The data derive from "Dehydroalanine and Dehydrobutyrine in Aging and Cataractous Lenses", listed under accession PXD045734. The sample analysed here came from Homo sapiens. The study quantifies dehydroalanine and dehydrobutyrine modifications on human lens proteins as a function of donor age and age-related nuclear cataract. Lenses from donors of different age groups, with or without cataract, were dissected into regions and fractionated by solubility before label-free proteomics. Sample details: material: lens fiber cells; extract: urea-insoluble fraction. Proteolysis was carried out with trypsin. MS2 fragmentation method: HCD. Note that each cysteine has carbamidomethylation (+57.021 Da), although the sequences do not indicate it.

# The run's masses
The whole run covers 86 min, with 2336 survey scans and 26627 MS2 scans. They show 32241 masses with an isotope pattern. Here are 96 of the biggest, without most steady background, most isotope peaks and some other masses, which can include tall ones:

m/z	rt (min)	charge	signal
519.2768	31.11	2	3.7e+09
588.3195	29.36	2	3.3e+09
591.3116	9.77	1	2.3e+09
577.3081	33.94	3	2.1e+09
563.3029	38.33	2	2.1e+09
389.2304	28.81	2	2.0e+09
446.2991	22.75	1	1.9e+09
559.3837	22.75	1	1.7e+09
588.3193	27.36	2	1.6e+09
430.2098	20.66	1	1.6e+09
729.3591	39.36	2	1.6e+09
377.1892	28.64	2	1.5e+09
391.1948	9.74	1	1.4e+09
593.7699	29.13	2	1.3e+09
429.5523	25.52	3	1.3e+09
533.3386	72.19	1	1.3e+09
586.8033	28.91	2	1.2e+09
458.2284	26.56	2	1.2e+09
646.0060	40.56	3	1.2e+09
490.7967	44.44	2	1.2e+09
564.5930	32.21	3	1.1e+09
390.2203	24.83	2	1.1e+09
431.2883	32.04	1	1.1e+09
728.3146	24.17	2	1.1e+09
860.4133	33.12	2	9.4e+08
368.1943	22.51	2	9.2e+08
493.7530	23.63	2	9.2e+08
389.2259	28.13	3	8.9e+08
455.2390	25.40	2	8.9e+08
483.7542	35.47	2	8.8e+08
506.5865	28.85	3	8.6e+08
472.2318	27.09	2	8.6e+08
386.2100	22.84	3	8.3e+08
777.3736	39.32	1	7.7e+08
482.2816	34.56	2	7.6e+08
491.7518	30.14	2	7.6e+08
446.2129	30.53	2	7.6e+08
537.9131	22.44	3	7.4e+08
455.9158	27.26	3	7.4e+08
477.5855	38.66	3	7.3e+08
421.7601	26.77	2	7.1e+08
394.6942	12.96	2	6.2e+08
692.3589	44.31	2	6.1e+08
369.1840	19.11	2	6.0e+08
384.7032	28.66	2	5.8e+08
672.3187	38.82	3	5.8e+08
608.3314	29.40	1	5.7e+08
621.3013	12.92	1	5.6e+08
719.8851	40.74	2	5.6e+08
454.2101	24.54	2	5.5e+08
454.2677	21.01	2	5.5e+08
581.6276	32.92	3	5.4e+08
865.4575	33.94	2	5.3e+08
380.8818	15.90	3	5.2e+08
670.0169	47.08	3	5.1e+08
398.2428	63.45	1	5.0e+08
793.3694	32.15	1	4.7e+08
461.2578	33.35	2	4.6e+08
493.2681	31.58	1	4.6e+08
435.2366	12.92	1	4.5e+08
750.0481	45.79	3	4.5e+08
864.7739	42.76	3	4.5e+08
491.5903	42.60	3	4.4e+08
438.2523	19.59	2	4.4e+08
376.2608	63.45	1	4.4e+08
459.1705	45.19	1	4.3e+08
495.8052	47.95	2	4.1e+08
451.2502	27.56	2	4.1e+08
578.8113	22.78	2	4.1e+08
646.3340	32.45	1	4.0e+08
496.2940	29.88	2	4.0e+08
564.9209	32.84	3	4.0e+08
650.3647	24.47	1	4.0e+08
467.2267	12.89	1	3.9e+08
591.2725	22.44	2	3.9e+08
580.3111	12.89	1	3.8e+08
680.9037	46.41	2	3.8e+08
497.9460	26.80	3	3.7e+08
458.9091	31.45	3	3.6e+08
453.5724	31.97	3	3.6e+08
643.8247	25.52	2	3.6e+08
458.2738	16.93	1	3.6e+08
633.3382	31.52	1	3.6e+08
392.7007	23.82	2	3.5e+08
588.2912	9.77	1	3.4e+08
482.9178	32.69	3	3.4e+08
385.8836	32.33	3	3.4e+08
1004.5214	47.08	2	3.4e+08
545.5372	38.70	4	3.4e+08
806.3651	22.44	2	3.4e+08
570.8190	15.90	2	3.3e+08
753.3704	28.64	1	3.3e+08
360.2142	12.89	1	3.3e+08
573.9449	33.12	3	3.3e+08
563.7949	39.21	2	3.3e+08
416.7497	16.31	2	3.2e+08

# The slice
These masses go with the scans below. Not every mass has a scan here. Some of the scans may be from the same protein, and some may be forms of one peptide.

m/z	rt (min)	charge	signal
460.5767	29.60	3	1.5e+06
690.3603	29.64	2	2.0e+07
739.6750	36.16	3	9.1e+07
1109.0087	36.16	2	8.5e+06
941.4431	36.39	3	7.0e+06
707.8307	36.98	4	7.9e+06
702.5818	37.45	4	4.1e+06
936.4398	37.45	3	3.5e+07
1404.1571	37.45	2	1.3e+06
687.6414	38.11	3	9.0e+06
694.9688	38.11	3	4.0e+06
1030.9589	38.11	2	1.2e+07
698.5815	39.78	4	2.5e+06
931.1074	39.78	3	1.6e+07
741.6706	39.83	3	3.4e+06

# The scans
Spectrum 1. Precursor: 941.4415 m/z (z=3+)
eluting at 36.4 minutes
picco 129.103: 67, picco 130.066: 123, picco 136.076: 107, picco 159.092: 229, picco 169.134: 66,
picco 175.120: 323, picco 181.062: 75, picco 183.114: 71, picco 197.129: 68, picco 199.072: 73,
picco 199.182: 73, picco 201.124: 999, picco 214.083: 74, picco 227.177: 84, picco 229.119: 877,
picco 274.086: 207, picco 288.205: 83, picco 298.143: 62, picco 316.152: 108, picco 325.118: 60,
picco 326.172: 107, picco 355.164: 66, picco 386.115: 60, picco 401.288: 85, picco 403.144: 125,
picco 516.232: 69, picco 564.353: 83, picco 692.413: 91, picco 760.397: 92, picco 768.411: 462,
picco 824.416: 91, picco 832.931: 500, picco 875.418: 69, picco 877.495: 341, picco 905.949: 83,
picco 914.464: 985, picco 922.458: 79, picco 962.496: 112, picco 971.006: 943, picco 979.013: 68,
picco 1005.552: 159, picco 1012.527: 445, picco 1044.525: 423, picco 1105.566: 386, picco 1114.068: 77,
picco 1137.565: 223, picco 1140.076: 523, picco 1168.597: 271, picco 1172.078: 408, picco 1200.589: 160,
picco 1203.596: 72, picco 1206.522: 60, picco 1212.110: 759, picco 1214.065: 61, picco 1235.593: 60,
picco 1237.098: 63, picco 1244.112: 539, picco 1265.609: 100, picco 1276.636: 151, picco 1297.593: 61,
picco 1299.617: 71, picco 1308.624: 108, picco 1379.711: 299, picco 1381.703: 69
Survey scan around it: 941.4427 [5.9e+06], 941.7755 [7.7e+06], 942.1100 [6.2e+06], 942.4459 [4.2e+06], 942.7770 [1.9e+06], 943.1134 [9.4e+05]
Annotated peaks:
175.120 y1 +R
288.205 y2 +L
401.288 y3 +L
564.353 y4 +Y
692.413 y5 +Q
877.495 y7 +GQ
1005.552 y8 +Q
1379.711 y11 +PNY
768.411 y12^2 +R
832.931 y13^2 +E
914.464 y14^2 +Y
971.006 y15^2 +L
229.119 b2 +VE
316.152 b3 +S
824.416 y13-NH3^2
905.949 y14-NH3^2
962.496 y15-NH3^2
298.143 b3-H2O
355.164 b4-H2O
201.124 a2
199.182 internal LL-CO
227.177 internal LL
136.076 imm Y
159.092 imm W
First choice: VESGCW[+31.9898]MLYERPNYQGQQYLLR - 0.50; alternatively VESGCWM[+31.9898]LYERPNYQGQQYLLR - 0.35
The site of the modification is ambiguous.
From: Gamma-crystallin C (CRYGC, P07315)

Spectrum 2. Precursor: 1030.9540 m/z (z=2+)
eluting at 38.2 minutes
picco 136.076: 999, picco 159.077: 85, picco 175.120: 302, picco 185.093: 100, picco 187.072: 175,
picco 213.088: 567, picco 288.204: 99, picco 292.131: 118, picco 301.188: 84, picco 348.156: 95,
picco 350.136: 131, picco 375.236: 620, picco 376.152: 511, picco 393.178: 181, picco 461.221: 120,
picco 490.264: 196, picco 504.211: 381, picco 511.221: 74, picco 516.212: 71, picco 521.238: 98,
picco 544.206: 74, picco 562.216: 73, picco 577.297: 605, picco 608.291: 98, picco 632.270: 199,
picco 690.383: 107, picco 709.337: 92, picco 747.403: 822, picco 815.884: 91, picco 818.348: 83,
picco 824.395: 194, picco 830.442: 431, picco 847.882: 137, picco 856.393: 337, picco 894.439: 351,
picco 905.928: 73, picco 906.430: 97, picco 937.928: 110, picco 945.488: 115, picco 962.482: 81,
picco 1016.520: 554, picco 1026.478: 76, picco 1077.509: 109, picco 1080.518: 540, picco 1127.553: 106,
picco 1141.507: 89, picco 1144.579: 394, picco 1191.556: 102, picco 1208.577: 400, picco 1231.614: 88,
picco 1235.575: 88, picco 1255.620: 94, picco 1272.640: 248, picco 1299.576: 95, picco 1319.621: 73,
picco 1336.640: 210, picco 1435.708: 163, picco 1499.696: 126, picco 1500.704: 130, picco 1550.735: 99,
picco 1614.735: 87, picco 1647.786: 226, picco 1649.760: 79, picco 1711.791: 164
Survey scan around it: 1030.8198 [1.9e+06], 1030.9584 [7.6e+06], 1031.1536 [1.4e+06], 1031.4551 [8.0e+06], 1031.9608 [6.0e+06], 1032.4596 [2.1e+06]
Annotated peaks:
175.120 y1 +R
288.204 y2 +I
375.236 y3 +S
490.264 y4 +D
577.297 y5 +S
690.383 y6 +L
747.403 y7 +G
894.439 y8 +M[+15.9949]
1080.518 y9 +W
1208.577 y10 +Q
1336.640 y11 +Q
1499.696 y12 +Y
1614.735 y13 +D
1711.791 y14 +P
856.393 y14^2
937.928 y15^2 +Y
187.072 b2 +GE
350.136 b3 +Y
562.216 b5 +PD
830.442 y8-CH4SO
1016.520 y9-CH4SO
1144.579 y10-CH4SO
1191.556 y10-NH3
1272.640 y11-CH4SO
1319.621 y11-NH3
1435.708 y12-CH4SO
1550.735 y13-CH4SO
1647.786 y14-CH4SO
824.395 y14-CH4SO^2
847.882 y14-NH3^2
905.928 y15-CH4SO^2
544.206 b5-H2O
159.077 a2
185.093 internal PD-CO
213.088 internal PD
292.131 internal YQ
376.152 internal YPD
504.211 internal PDYQ
632.270 internal PDYQQ
818.348 internal PDYQQW
136.076 imm Y
906.430 y15-CH4SO^2 M+1
1500.704 y12 M+1
First choice: GEYPDYQQWM[+15.9949]GLSDSIR - 0.99
From: Gamma-crystallin C (CRYGC, P07315) (or a close relative)
Likely also present: YRLPSNVDQSALSCSLSADGM[+15.9949]LTFCGPK (3+, m/z 1030.82): y3 301.188, y4 461.221, y5 608.291, y6 709.337, b8 945.488, y9 1026.478, y10 1141.507, b11 1231.614, y12 1299.576

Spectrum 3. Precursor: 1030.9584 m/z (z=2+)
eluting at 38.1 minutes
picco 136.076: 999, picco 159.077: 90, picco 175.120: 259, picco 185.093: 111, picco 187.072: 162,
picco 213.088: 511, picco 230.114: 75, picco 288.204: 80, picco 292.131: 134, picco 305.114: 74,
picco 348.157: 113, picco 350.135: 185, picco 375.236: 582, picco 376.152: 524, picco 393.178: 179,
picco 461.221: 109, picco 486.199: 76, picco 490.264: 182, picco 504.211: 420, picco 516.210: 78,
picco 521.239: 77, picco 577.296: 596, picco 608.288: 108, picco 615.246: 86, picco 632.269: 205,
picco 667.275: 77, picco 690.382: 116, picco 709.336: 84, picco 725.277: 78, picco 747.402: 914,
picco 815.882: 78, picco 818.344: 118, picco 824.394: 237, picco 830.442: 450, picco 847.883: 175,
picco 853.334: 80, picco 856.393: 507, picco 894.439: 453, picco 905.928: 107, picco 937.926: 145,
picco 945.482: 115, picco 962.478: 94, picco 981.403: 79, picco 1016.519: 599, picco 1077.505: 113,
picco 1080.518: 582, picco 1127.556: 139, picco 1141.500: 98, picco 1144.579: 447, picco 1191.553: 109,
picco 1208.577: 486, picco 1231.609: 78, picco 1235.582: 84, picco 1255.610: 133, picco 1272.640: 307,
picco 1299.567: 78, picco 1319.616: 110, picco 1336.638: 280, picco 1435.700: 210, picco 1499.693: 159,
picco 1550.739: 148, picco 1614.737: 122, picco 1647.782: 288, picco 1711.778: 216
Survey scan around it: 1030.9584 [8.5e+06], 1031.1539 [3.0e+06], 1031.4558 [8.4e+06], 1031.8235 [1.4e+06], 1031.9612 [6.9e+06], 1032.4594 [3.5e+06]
The same precursor as scan 2 and at about the same time. The peaks in common include scan 2's y9, y10, y11, y12, y13, y14, y14^2 and y15^2.
Annotated peaks:
175.120 y1 +R
288.204 y2 +I
375.236 y3 +S
490.264 y4 +D
577.296 y5 +S
690.382 y6 +L
747.402 y7 +G
894.439 y8 +M[+15.9949]
1080.518 y9 +W
1208.577 y10 +Q
1336.638 y11 +Q
1499.693 y12 +Y
1614.737 y13 +D
1711.778 y14 +P
856.393 y14^2
937.926 y15^2 +Y
187.072 b2 +GE
350.135 b3 +Y
725.277 b6 +PDY
853.334 b7 +Q
981.403 b8 +Q
830.442 y8-CH4SO
1016.519 y9-CH4SO
1144.579 y10-CH4SO
1191.553 y10-NH3
1272.640 y11-CH4SO
1319.616 y11-NH3
1435.700 y12-CH4SO
1647.782 y14-CH4SO
824.394 y14-CH4SO^2
847.883 y14-NH3^2
905.928 y15-CH4SO^2
159.077 a2
185.093 internal PD-CO
213.088 internal PD
292.131 internal YQ
376.152 internal YPD
504.211 internal PDYQ
632.269 internal PDYQQ
818.344 internal PDYQQW
136.076 imm Y
First choice: GEYPDYQQWM[+15.9949]GLSDSIR - 0.99
From: Gamma-crystallin C (CRYGC, P07315) (or a close relative)
Likely also present: YRLPSNVDQSALSCSLSADGM[+15.9949]LTFCGPK (3+, m/z 1030.82): y4 461.221, y5 608.288, y6 709.336, b8 945.482, y10 1141.500, b11 1231.609, y12 1299.567

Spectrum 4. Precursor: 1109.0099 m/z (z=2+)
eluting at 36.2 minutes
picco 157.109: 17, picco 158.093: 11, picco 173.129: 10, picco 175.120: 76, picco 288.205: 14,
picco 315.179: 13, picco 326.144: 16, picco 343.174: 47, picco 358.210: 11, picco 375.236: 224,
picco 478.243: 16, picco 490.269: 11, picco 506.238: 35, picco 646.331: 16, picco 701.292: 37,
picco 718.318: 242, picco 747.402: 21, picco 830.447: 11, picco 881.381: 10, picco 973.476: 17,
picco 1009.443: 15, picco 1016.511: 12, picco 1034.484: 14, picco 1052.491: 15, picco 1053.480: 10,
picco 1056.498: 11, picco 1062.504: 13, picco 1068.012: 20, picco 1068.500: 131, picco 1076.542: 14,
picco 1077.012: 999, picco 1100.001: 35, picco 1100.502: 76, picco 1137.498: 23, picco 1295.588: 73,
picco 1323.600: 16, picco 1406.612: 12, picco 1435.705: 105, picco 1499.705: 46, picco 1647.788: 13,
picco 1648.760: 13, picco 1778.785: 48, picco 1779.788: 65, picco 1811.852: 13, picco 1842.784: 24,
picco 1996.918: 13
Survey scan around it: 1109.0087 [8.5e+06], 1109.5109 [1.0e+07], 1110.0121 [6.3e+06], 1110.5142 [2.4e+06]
Compared with scan 3, this peptide measures about 156.10 Da heavier. The peaks in common include scan 3's y1, y2, y3, y4, y7 and y12. Moved by the same mass: scan 3's b2 to 343.174 (b3 here), b3 to 506.238 (b4 here), b6 to 881.381 (b7 here), b7 to 1009.443 (b8 here), b8 to 1137.498 (b9 here).
Annotated peaks:
175.120 y1 +R
288.205 y2 +I
375.236 y3 +S
490.269 y4 +D
747.402 y7 +GLS
1499.705 y12
343.174 b3 +RGE
506.238 b4 +Y
718.318 b6 +PD
881.381 b7 +Y
1009.443 b8 +Q
1137.498 b9 +Q
1842.784 b15
157.109 y1-H2O
158.093 y1-NH3
358.210 y3-NH3
1062.504 y9-H2O
1435.705 y12-CH4SO
1647.788 y14-CH4SO
1996.918 y17-CH4SO
326.144 b3-NH3
701.292 b6-NH3
1406.612 b11-CH4SO
1778.785 b15-CH4SO
315.179 a3
478.243 a4
1077.012 precursor-CH4SO^2
1100.001 precursor-H2O^2
1100.502 precursor-NH3^2
1779.788 b15-CH4SO M+1
First choice: RGEYPDYQQWM[+15.9949]GLSDSIR - 0.99
From: Gamma-crystallin C (CRYGC, P07315) (or a close relative)

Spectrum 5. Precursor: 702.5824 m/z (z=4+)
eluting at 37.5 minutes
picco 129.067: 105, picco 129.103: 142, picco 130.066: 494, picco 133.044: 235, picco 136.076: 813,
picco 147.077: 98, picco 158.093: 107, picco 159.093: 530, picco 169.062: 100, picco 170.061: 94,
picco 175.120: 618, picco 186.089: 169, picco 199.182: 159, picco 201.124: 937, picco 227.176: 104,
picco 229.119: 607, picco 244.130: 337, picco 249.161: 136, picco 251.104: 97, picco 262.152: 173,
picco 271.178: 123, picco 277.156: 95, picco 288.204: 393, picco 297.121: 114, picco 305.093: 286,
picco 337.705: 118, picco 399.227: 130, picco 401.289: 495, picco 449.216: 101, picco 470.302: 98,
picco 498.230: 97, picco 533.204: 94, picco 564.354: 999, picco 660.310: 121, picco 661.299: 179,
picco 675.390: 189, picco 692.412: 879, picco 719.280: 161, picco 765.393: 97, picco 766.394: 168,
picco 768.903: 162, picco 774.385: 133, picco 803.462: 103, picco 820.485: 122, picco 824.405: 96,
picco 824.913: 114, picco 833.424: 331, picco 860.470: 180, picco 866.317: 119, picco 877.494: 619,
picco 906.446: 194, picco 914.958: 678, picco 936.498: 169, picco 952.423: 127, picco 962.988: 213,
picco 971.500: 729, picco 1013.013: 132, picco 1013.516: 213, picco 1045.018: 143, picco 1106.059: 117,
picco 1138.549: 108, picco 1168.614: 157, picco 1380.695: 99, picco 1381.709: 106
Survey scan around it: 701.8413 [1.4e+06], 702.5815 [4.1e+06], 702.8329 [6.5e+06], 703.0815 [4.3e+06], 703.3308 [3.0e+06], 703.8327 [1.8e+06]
Annotated peaks:
175.120 y1 +R
288.204 y2 +L
401.289 y3 +L
564.354 y4 +Y
692.412 y5 +Q
877.494 y7 +GQ
1168.614 y9 +YQ
1380.695 y11 +PN[+0.9840]
768.903 y12^2 +R
833.424 y13^2 +E
914.958 y14^2 +Y
971.500 y15^2 +L
1045.018 y16^2 +M[+15.9949]
229.119 b2 +VE
533.204 b5 +SGC
719.280 b6 +W
866.317 b7 +M[+15.9949]
158.093 y1-NH3
271.178 y2-NH3
675.390 y5-NH3
860.470 y7-NH3
824.913 y13-NH3^2
906.446 y14-NH3^2
962.988 y15-NH3^2
1013.013 y16-CH4SO^2
201.124 a2
186.089 internal QG
199.182 internal LL-CO
227.176 internal LL
249.161 internal LY-CO
277.156 internal LY
305.093 internal SGC
449.216 internal YER
498.230 internal ERPN[+0.9840]
133.044 imm C(cam)
136.076 imm Y
159.093 imm W
1013.516 y16-CH4SO^2 M+1
1381.709 y11 M+1
First choice: VESGCWM[+15.9949]LYERPN[+0.9840]YQGQQYLLR - 0.95
From: Gamma-crystallin C (CRYGC, P07315)

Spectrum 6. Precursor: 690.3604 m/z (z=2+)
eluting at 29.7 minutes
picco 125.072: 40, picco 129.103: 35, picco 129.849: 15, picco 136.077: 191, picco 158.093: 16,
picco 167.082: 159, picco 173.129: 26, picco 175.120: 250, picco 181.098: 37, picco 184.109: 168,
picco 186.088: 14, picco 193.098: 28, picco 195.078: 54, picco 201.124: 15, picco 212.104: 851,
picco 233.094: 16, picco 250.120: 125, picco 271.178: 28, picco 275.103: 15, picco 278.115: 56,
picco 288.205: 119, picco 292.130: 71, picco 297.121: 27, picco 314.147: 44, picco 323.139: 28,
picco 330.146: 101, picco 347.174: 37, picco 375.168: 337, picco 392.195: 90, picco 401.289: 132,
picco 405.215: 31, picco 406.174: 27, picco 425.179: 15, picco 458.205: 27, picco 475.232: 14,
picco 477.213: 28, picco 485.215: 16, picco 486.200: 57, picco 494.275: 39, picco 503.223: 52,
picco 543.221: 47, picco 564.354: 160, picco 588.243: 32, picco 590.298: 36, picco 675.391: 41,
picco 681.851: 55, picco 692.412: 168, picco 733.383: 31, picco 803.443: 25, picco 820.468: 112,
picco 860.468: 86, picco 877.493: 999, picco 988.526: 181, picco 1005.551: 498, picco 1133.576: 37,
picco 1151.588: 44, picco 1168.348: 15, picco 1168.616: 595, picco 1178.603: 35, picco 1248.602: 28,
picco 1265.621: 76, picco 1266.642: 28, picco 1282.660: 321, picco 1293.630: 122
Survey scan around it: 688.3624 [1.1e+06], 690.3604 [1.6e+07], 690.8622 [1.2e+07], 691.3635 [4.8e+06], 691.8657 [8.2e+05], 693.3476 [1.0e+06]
Against scan 5, the neutral mass is about 1427.59 Da lighter. Shared peaks include that scan's y1, y2, y3, y4, y5, y7 and y9.
Annotated peaks:
175.120 y1 +R
288.205 y2 +L
401.289 y3 +L
564.354 y4 +Y
692.412 y5 +Q
820.468 y6 +Q
877.493 y7 +G
1005.551 y8 +Q
1168.616 y9 +Y
1282.660 y10 +N
212.104 b2 +PN
375.168 b3 +Y
503.223 b4 +Q
158.093 y1-NH3
271.178 y2-NH3
675.391 y5-NH3
803.443 y6-NH3
860.468 y7-NH3
988.526 y8-NH3
1151.588 y9-NH3
195.078 b2-NH3
485.215 b4-H2O
486.200 b4-NH3
543.221 b5-NH3
184.109 a2
347.174 a3
475.232 a4
681.851 precursor-NH3^2
186.088 internal QG
250.120 internal NY-CO
278.115 internal NY
292.130 internal YQ
314.147 internal QGQ
405.215 internal QYL
406.174 internal NYQ
477.213 internal YQGQ
136.077 imm Y
First choice: PNYQGQQYLLR - 0.99
From: Gamma-crystallin C (CRYGC, P07315)

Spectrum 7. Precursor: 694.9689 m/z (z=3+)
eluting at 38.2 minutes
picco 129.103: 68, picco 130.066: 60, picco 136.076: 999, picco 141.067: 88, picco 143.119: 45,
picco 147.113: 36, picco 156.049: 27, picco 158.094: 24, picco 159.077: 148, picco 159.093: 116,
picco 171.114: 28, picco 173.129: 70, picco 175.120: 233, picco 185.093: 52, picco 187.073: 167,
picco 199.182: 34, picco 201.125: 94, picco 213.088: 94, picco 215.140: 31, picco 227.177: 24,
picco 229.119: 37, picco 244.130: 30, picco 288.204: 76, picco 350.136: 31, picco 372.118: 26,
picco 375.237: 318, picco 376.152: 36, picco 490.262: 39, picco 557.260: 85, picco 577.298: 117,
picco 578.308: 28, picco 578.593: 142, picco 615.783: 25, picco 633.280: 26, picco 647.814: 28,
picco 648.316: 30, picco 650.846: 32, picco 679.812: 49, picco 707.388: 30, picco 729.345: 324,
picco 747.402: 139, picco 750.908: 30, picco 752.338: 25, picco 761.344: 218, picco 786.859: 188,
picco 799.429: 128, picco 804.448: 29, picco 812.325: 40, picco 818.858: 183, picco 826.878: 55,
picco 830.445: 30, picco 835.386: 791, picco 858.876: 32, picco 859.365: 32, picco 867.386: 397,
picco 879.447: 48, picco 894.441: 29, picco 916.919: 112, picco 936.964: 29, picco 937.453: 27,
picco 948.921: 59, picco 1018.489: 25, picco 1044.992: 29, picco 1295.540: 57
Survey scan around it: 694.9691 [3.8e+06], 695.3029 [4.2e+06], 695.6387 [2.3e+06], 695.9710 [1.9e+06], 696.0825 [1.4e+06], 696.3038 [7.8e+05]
Annotated peaks: -
First choice: no peptide assigned

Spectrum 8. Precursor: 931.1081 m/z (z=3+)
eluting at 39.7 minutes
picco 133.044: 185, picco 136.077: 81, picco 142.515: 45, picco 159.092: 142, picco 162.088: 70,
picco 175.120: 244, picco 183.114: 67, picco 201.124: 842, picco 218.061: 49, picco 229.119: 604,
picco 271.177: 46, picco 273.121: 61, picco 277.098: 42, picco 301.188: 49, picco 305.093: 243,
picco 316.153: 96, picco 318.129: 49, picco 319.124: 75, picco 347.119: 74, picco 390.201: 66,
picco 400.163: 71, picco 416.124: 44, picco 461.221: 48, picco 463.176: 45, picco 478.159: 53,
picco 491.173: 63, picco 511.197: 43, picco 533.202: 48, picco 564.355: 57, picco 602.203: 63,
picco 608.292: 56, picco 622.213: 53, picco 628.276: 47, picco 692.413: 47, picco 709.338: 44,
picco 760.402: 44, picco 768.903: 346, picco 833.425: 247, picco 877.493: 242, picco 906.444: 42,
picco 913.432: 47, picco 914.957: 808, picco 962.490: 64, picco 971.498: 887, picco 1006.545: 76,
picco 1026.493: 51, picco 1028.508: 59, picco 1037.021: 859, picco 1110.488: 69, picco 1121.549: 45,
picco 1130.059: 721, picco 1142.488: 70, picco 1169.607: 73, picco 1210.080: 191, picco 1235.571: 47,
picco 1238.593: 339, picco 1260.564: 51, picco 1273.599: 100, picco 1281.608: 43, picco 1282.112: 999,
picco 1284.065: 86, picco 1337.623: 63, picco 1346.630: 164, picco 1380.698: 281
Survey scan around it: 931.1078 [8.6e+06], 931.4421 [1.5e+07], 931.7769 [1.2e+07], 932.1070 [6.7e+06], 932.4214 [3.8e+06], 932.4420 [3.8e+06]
Compared with scan 5, the neutral mass is about 16.00 Da lighter. The peaks in common include that scan's y4, y5, y7, y11, y12^2, y13^2, y14^2 and y15^2. Moved by the same mass, divided by the ion's charge: that scan's y16^2 to 1037.021.
Annotated peaks:
175.120 y1 +R
564.355 y4 +YLL
692.413 y5 +Q
877.493 y7 +GQ
1006.545 y8 +Q[+0.9840]
1169.607 y9 +Y
1380.698 y11 +PN
768.903 y12^2 +R
833.425 y13^2 +E
914.957 y14^2 +Y
971.498 y15^2 +L
1037.021 y16^2 +M
1130.059 y17^2 +W
1210.080 y18^2 +C
1238.593 y19^2 +G
1282.112 y20^2 +S
1346.630 y21^2 +E
229.119 b2 +VE
316.153 b3 +S
533.202 b5 +GC
271.177 y2-NH3
906.444 y14-NH3^2
962.490 y15-H2O^2
1028.508 y16-NH3^2
1121.549 y17-NH3^2
1273.599 y20-NH3^2
1337.623 y21-H2O^2
201.124 a2
218.061 internal GC
305.093 internal SGC
318.129 internal WM
319.124 internal CW-CO
347.119 internal CW
478.159 internal CWM
491.173 internal SGCW
133.044 imm C(cam)
136.077 imm Y
159.092 imm W
First choice: VESGCWMLYERPNYQ[+0.9840]GQQYLLR - 0.98
From: Gamma-crystallin C (CRYGC, P07315)

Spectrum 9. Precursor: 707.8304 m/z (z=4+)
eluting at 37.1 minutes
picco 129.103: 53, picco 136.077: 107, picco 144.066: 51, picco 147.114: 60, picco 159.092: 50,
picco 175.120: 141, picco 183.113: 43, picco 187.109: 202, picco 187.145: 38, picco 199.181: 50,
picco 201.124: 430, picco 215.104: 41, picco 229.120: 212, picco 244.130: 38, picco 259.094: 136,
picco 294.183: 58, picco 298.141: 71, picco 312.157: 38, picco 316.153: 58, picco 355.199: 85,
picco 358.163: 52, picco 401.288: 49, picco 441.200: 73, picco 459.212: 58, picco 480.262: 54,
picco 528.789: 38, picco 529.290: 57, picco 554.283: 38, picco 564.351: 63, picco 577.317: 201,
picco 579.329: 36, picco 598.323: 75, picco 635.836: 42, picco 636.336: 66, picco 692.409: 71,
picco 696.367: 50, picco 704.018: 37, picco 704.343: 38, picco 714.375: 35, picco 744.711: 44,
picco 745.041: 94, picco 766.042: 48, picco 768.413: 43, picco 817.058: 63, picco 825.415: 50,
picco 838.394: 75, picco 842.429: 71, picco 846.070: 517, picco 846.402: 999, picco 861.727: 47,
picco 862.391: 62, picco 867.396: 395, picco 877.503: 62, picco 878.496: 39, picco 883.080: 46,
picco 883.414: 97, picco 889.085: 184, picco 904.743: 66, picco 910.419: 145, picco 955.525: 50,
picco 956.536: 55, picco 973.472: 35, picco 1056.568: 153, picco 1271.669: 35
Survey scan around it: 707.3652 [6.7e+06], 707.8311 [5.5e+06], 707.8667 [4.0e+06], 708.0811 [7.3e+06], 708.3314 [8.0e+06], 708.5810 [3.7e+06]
Compared with scan 5, the neutral mass is about 20.99 Da heavier. Recurring here: scan 5's b2, y1, y3, y4, y5 and y7.
Annotated peaks:
175.120 y1 +R
401.288 y3 +LL
564.351 y4 +Y
692.409 y5 +Q
877.503 y7 +GQ
768.413 y12^2
704.018 y16^3
766.042 y17^3 +W
838.394 y19^3 +GC
867.396 y20^3 +S
910.419 y21^3 +E
229.120 b2 +VE
316.153 b3 +S
298.141 b3-H2O
201.124 a2
136.077 imm Y
159.092 imm W
First choice: VESGCWM[+15.9949]LYERPNYQGQQYLLR and a sodium ion in place of a proton (+21.982 Da), position not fixed by the fragments - 0.80; alternatively VESGCW[+15.9949]MLYERPNYQGQQYLLR plus a sodium ion in place of a proton (+21.982 Da), site not determined - 0.10
The site of the modification is ambiguous.
From: Gamma-crystallin C (CRYGC, P07315)

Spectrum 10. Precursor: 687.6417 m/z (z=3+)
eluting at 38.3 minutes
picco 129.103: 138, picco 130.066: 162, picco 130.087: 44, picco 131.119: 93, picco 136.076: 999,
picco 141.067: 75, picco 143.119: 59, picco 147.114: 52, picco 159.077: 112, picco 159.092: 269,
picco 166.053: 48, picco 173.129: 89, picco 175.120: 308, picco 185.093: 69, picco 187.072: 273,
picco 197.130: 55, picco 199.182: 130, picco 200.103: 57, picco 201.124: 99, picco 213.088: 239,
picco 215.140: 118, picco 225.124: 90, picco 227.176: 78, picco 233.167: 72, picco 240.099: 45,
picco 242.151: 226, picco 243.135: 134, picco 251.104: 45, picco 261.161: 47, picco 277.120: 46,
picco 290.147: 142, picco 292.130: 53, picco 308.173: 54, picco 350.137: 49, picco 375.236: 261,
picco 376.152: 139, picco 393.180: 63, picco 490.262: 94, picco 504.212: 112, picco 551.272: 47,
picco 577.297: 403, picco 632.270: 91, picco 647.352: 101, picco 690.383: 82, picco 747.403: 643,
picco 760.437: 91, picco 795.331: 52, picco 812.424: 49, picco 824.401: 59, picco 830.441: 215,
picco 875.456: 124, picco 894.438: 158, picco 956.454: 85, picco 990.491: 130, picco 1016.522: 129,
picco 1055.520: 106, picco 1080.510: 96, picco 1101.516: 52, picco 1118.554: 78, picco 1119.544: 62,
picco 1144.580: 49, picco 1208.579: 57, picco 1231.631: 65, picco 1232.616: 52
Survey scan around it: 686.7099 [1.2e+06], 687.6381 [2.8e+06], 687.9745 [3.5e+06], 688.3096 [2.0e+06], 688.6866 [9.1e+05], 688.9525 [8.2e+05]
Same neutral mass as scan 3, at another charge and at about the same time. Shared peaks include scan 3's y3, y4, y5, y6, y7, y8, y9 and y10.
Annotated peaks:
175.120 y1 +R
375.236 y3 +SI
490.262 y4 +D
577.297 y5 +S
690.383 y6 +L
747.403 y7 +G
894.438 y8 +M[+15.9949]
1080.510 y9 +W
1208.579 y10 +Q
187.072 b2 +GE
350.137 b3 +Y
830.441 y8-CH4SO
1016.522 y9-CH4SO
1144.580 y10-CH4SO
159.077 a2
173.129 internal LS-CO
185.093 internal PD-CO
201.124 internal LS
213.088 internal PD
292.130 internal YQ
376.152 internal YPD
504.212 internal PDYQ
632.270 internal PDYQQ
136.076 imm Y
159.092 imm W
First choice: GEYPDYQQWM[+15.9949]GLSDSIR - 0.99
From: Gamma-crystallin C (CRYGC, P07315) (or a close relative)

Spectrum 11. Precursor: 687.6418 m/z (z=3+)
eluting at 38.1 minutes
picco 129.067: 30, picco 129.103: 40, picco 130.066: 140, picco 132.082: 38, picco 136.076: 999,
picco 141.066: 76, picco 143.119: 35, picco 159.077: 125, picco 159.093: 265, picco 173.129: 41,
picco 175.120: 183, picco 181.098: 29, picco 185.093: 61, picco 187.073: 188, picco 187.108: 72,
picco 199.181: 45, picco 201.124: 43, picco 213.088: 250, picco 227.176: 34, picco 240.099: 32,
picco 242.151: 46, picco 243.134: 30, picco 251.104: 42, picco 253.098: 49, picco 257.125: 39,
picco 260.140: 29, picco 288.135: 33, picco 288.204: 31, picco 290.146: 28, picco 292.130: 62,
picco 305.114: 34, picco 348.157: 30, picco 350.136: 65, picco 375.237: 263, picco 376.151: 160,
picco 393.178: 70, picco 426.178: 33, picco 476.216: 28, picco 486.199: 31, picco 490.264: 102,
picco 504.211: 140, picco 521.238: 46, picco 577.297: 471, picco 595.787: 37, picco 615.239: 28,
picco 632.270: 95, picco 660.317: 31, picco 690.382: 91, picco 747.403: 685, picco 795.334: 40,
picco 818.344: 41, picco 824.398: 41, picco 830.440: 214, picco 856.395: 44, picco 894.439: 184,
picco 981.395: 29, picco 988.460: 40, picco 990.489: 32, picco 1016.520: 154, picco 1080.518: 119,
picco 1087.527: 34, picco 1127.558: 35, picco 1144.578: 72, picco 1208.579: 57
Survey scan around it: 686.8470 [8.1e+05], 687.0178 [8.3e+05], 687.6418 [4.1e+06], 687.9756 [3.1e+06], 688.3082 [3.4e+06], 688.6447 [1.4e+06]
Same precursor as scan 10 and at about the same time. Shared peaks include scan 10's y3, y4, y5, y6, y7, y8, y9 and y10.
Annotated peaks:
175.120 y1 +R
288.204 y2 +I
375.237 y3 +S
490.264 y4 +D
577.297 y5 +S
690.382 y6 +L
747.403 y7 +G
894.439 y8 +M[+15.9949]
1080.518 y9 +W
1208.579 y10 +Q
856.395 y14^2
187.073 b2 +GE
350.136 b3 +Y
981.395 b8
830.440 y8-CH4SO
1016.520 y9-CH4SO
1144.578 y10-CH4SO
595.787 y10-H2O^2
824.398 y14-CH4SO^2
159.077 a2
173.129 internal LS-CO
185.093 internal PD-CO
201.124 internal LS
213.088 internal PD
257.125 internal QQ
292.130 internal YQ
376.151 internal YPD
504.211 internal PDYQ
632.270 internal PDYQQ
136.076 imm Y
159.093 imm W
First choice: GEYPDYQQWM[+15.9949]GLSDSIR - 0.99
From: Gamma-crystallin C (CRYGC, P07315) (or a close relative)

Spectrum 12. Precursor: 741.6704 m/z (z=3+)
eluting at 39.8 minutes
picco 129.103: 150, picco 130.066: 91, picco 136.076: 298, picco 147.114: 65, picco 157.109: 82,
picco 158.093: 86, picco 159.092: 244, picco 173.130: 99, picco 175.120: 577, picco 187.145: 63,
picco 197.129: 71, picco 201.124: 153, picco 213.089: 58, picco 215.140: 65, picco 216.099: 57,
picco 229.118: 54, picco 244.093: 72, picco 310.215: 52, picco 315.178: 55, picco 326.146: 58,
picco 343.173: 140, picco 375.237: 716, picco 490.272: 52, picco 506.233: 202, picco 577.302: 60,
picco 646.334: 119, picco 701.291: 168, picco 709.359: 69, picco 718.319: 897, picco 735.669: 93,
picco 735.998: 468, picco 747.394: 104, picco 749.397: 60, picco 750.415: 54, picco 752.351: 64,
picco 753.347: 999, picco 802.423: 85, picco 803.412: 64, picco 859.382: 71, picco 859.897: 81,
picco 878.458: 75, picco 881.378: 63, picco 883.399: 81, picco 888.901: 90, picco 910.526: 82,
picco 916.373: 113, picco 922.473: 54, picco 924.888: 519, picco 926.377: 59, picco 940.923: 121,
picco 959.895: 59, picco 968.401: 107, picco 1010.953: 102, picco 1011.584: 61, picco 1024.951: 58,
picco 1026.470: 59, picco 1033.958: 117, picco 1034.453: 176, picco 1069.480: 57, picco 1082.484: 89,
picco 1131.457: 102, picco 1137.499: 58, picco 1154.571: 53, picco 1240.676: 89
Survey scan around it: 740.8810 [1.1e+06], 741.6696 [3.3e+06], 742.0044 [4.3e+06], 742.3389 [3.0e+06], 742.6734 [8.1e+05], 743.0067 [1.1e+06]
Annotated peaks: -
First choice: not identified

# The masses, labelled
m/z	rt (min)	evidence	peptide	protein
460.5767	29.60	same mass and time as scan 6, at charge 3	PNYQGQQYLLR	CRYGC
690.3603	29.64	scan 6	PNYQGQQYLLR	CRYGC
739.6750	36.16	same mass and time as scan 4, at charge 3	RGEYPDYQQWM[+15.9949]GLSDSIR	CRYGC (or a close relative)
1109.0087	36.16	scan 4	RGEYPDYQQWM[+15.9949]GLSDSIR	CRYGC (or a close relative)
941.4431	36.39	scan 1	VESGCW[+31.9898]MLYERPNYQGQQYLLR (site uncertain)	CRYGC
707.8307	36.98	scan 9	VESGCWM[+15.9949]LYERPNYQGQQYLLR + a sodium ion in place of a proton (+21.982 Da) (site open) (site uncertain)	CRYGC
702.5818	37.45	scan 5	VESGCWM[+15.9949]LYERPN[+0.9840]YQGQQYLLR	CRYGC
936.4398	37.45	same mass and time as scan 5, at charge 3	VESGCWM[+15.9949]LYERPN[+0.9840]YQGQQYLLR	CRYGC
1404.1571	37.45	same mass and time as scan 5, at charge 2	VESGCWM[+15.9949]LYERPN[+0.9840]YQGQQYLLR	CRYGC
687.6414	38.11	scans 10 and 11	GEYPDYQQWM[+15.9949]GLSDSIR	CRYGC (or a close relative)
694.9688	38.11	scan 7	not assigned	-
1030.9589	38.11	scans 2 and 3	GEYPDYQQWM[+15.9949]GLSDSIR	CRYGC (or a close relative)
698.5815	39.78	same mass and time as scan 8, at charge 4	VESGCWMLYERPNYQ[+0.9840]GQQYLLR	CRYGC
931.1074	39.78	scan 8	VESGCWMLYERPNYQ[+0.9840]GQQYLLR	CRYGC
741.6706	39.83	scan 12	not assigned	-

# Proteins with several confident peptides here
- Scans 1, 2, 3, 4, 5, 6, 8, 9, 10 and 11: 4 peptides of Gamma-crystallin C (CRYGC, P07315). These scans cover residues 38-77 of its 174 residues. 2 of the peptides could also come from a close relative.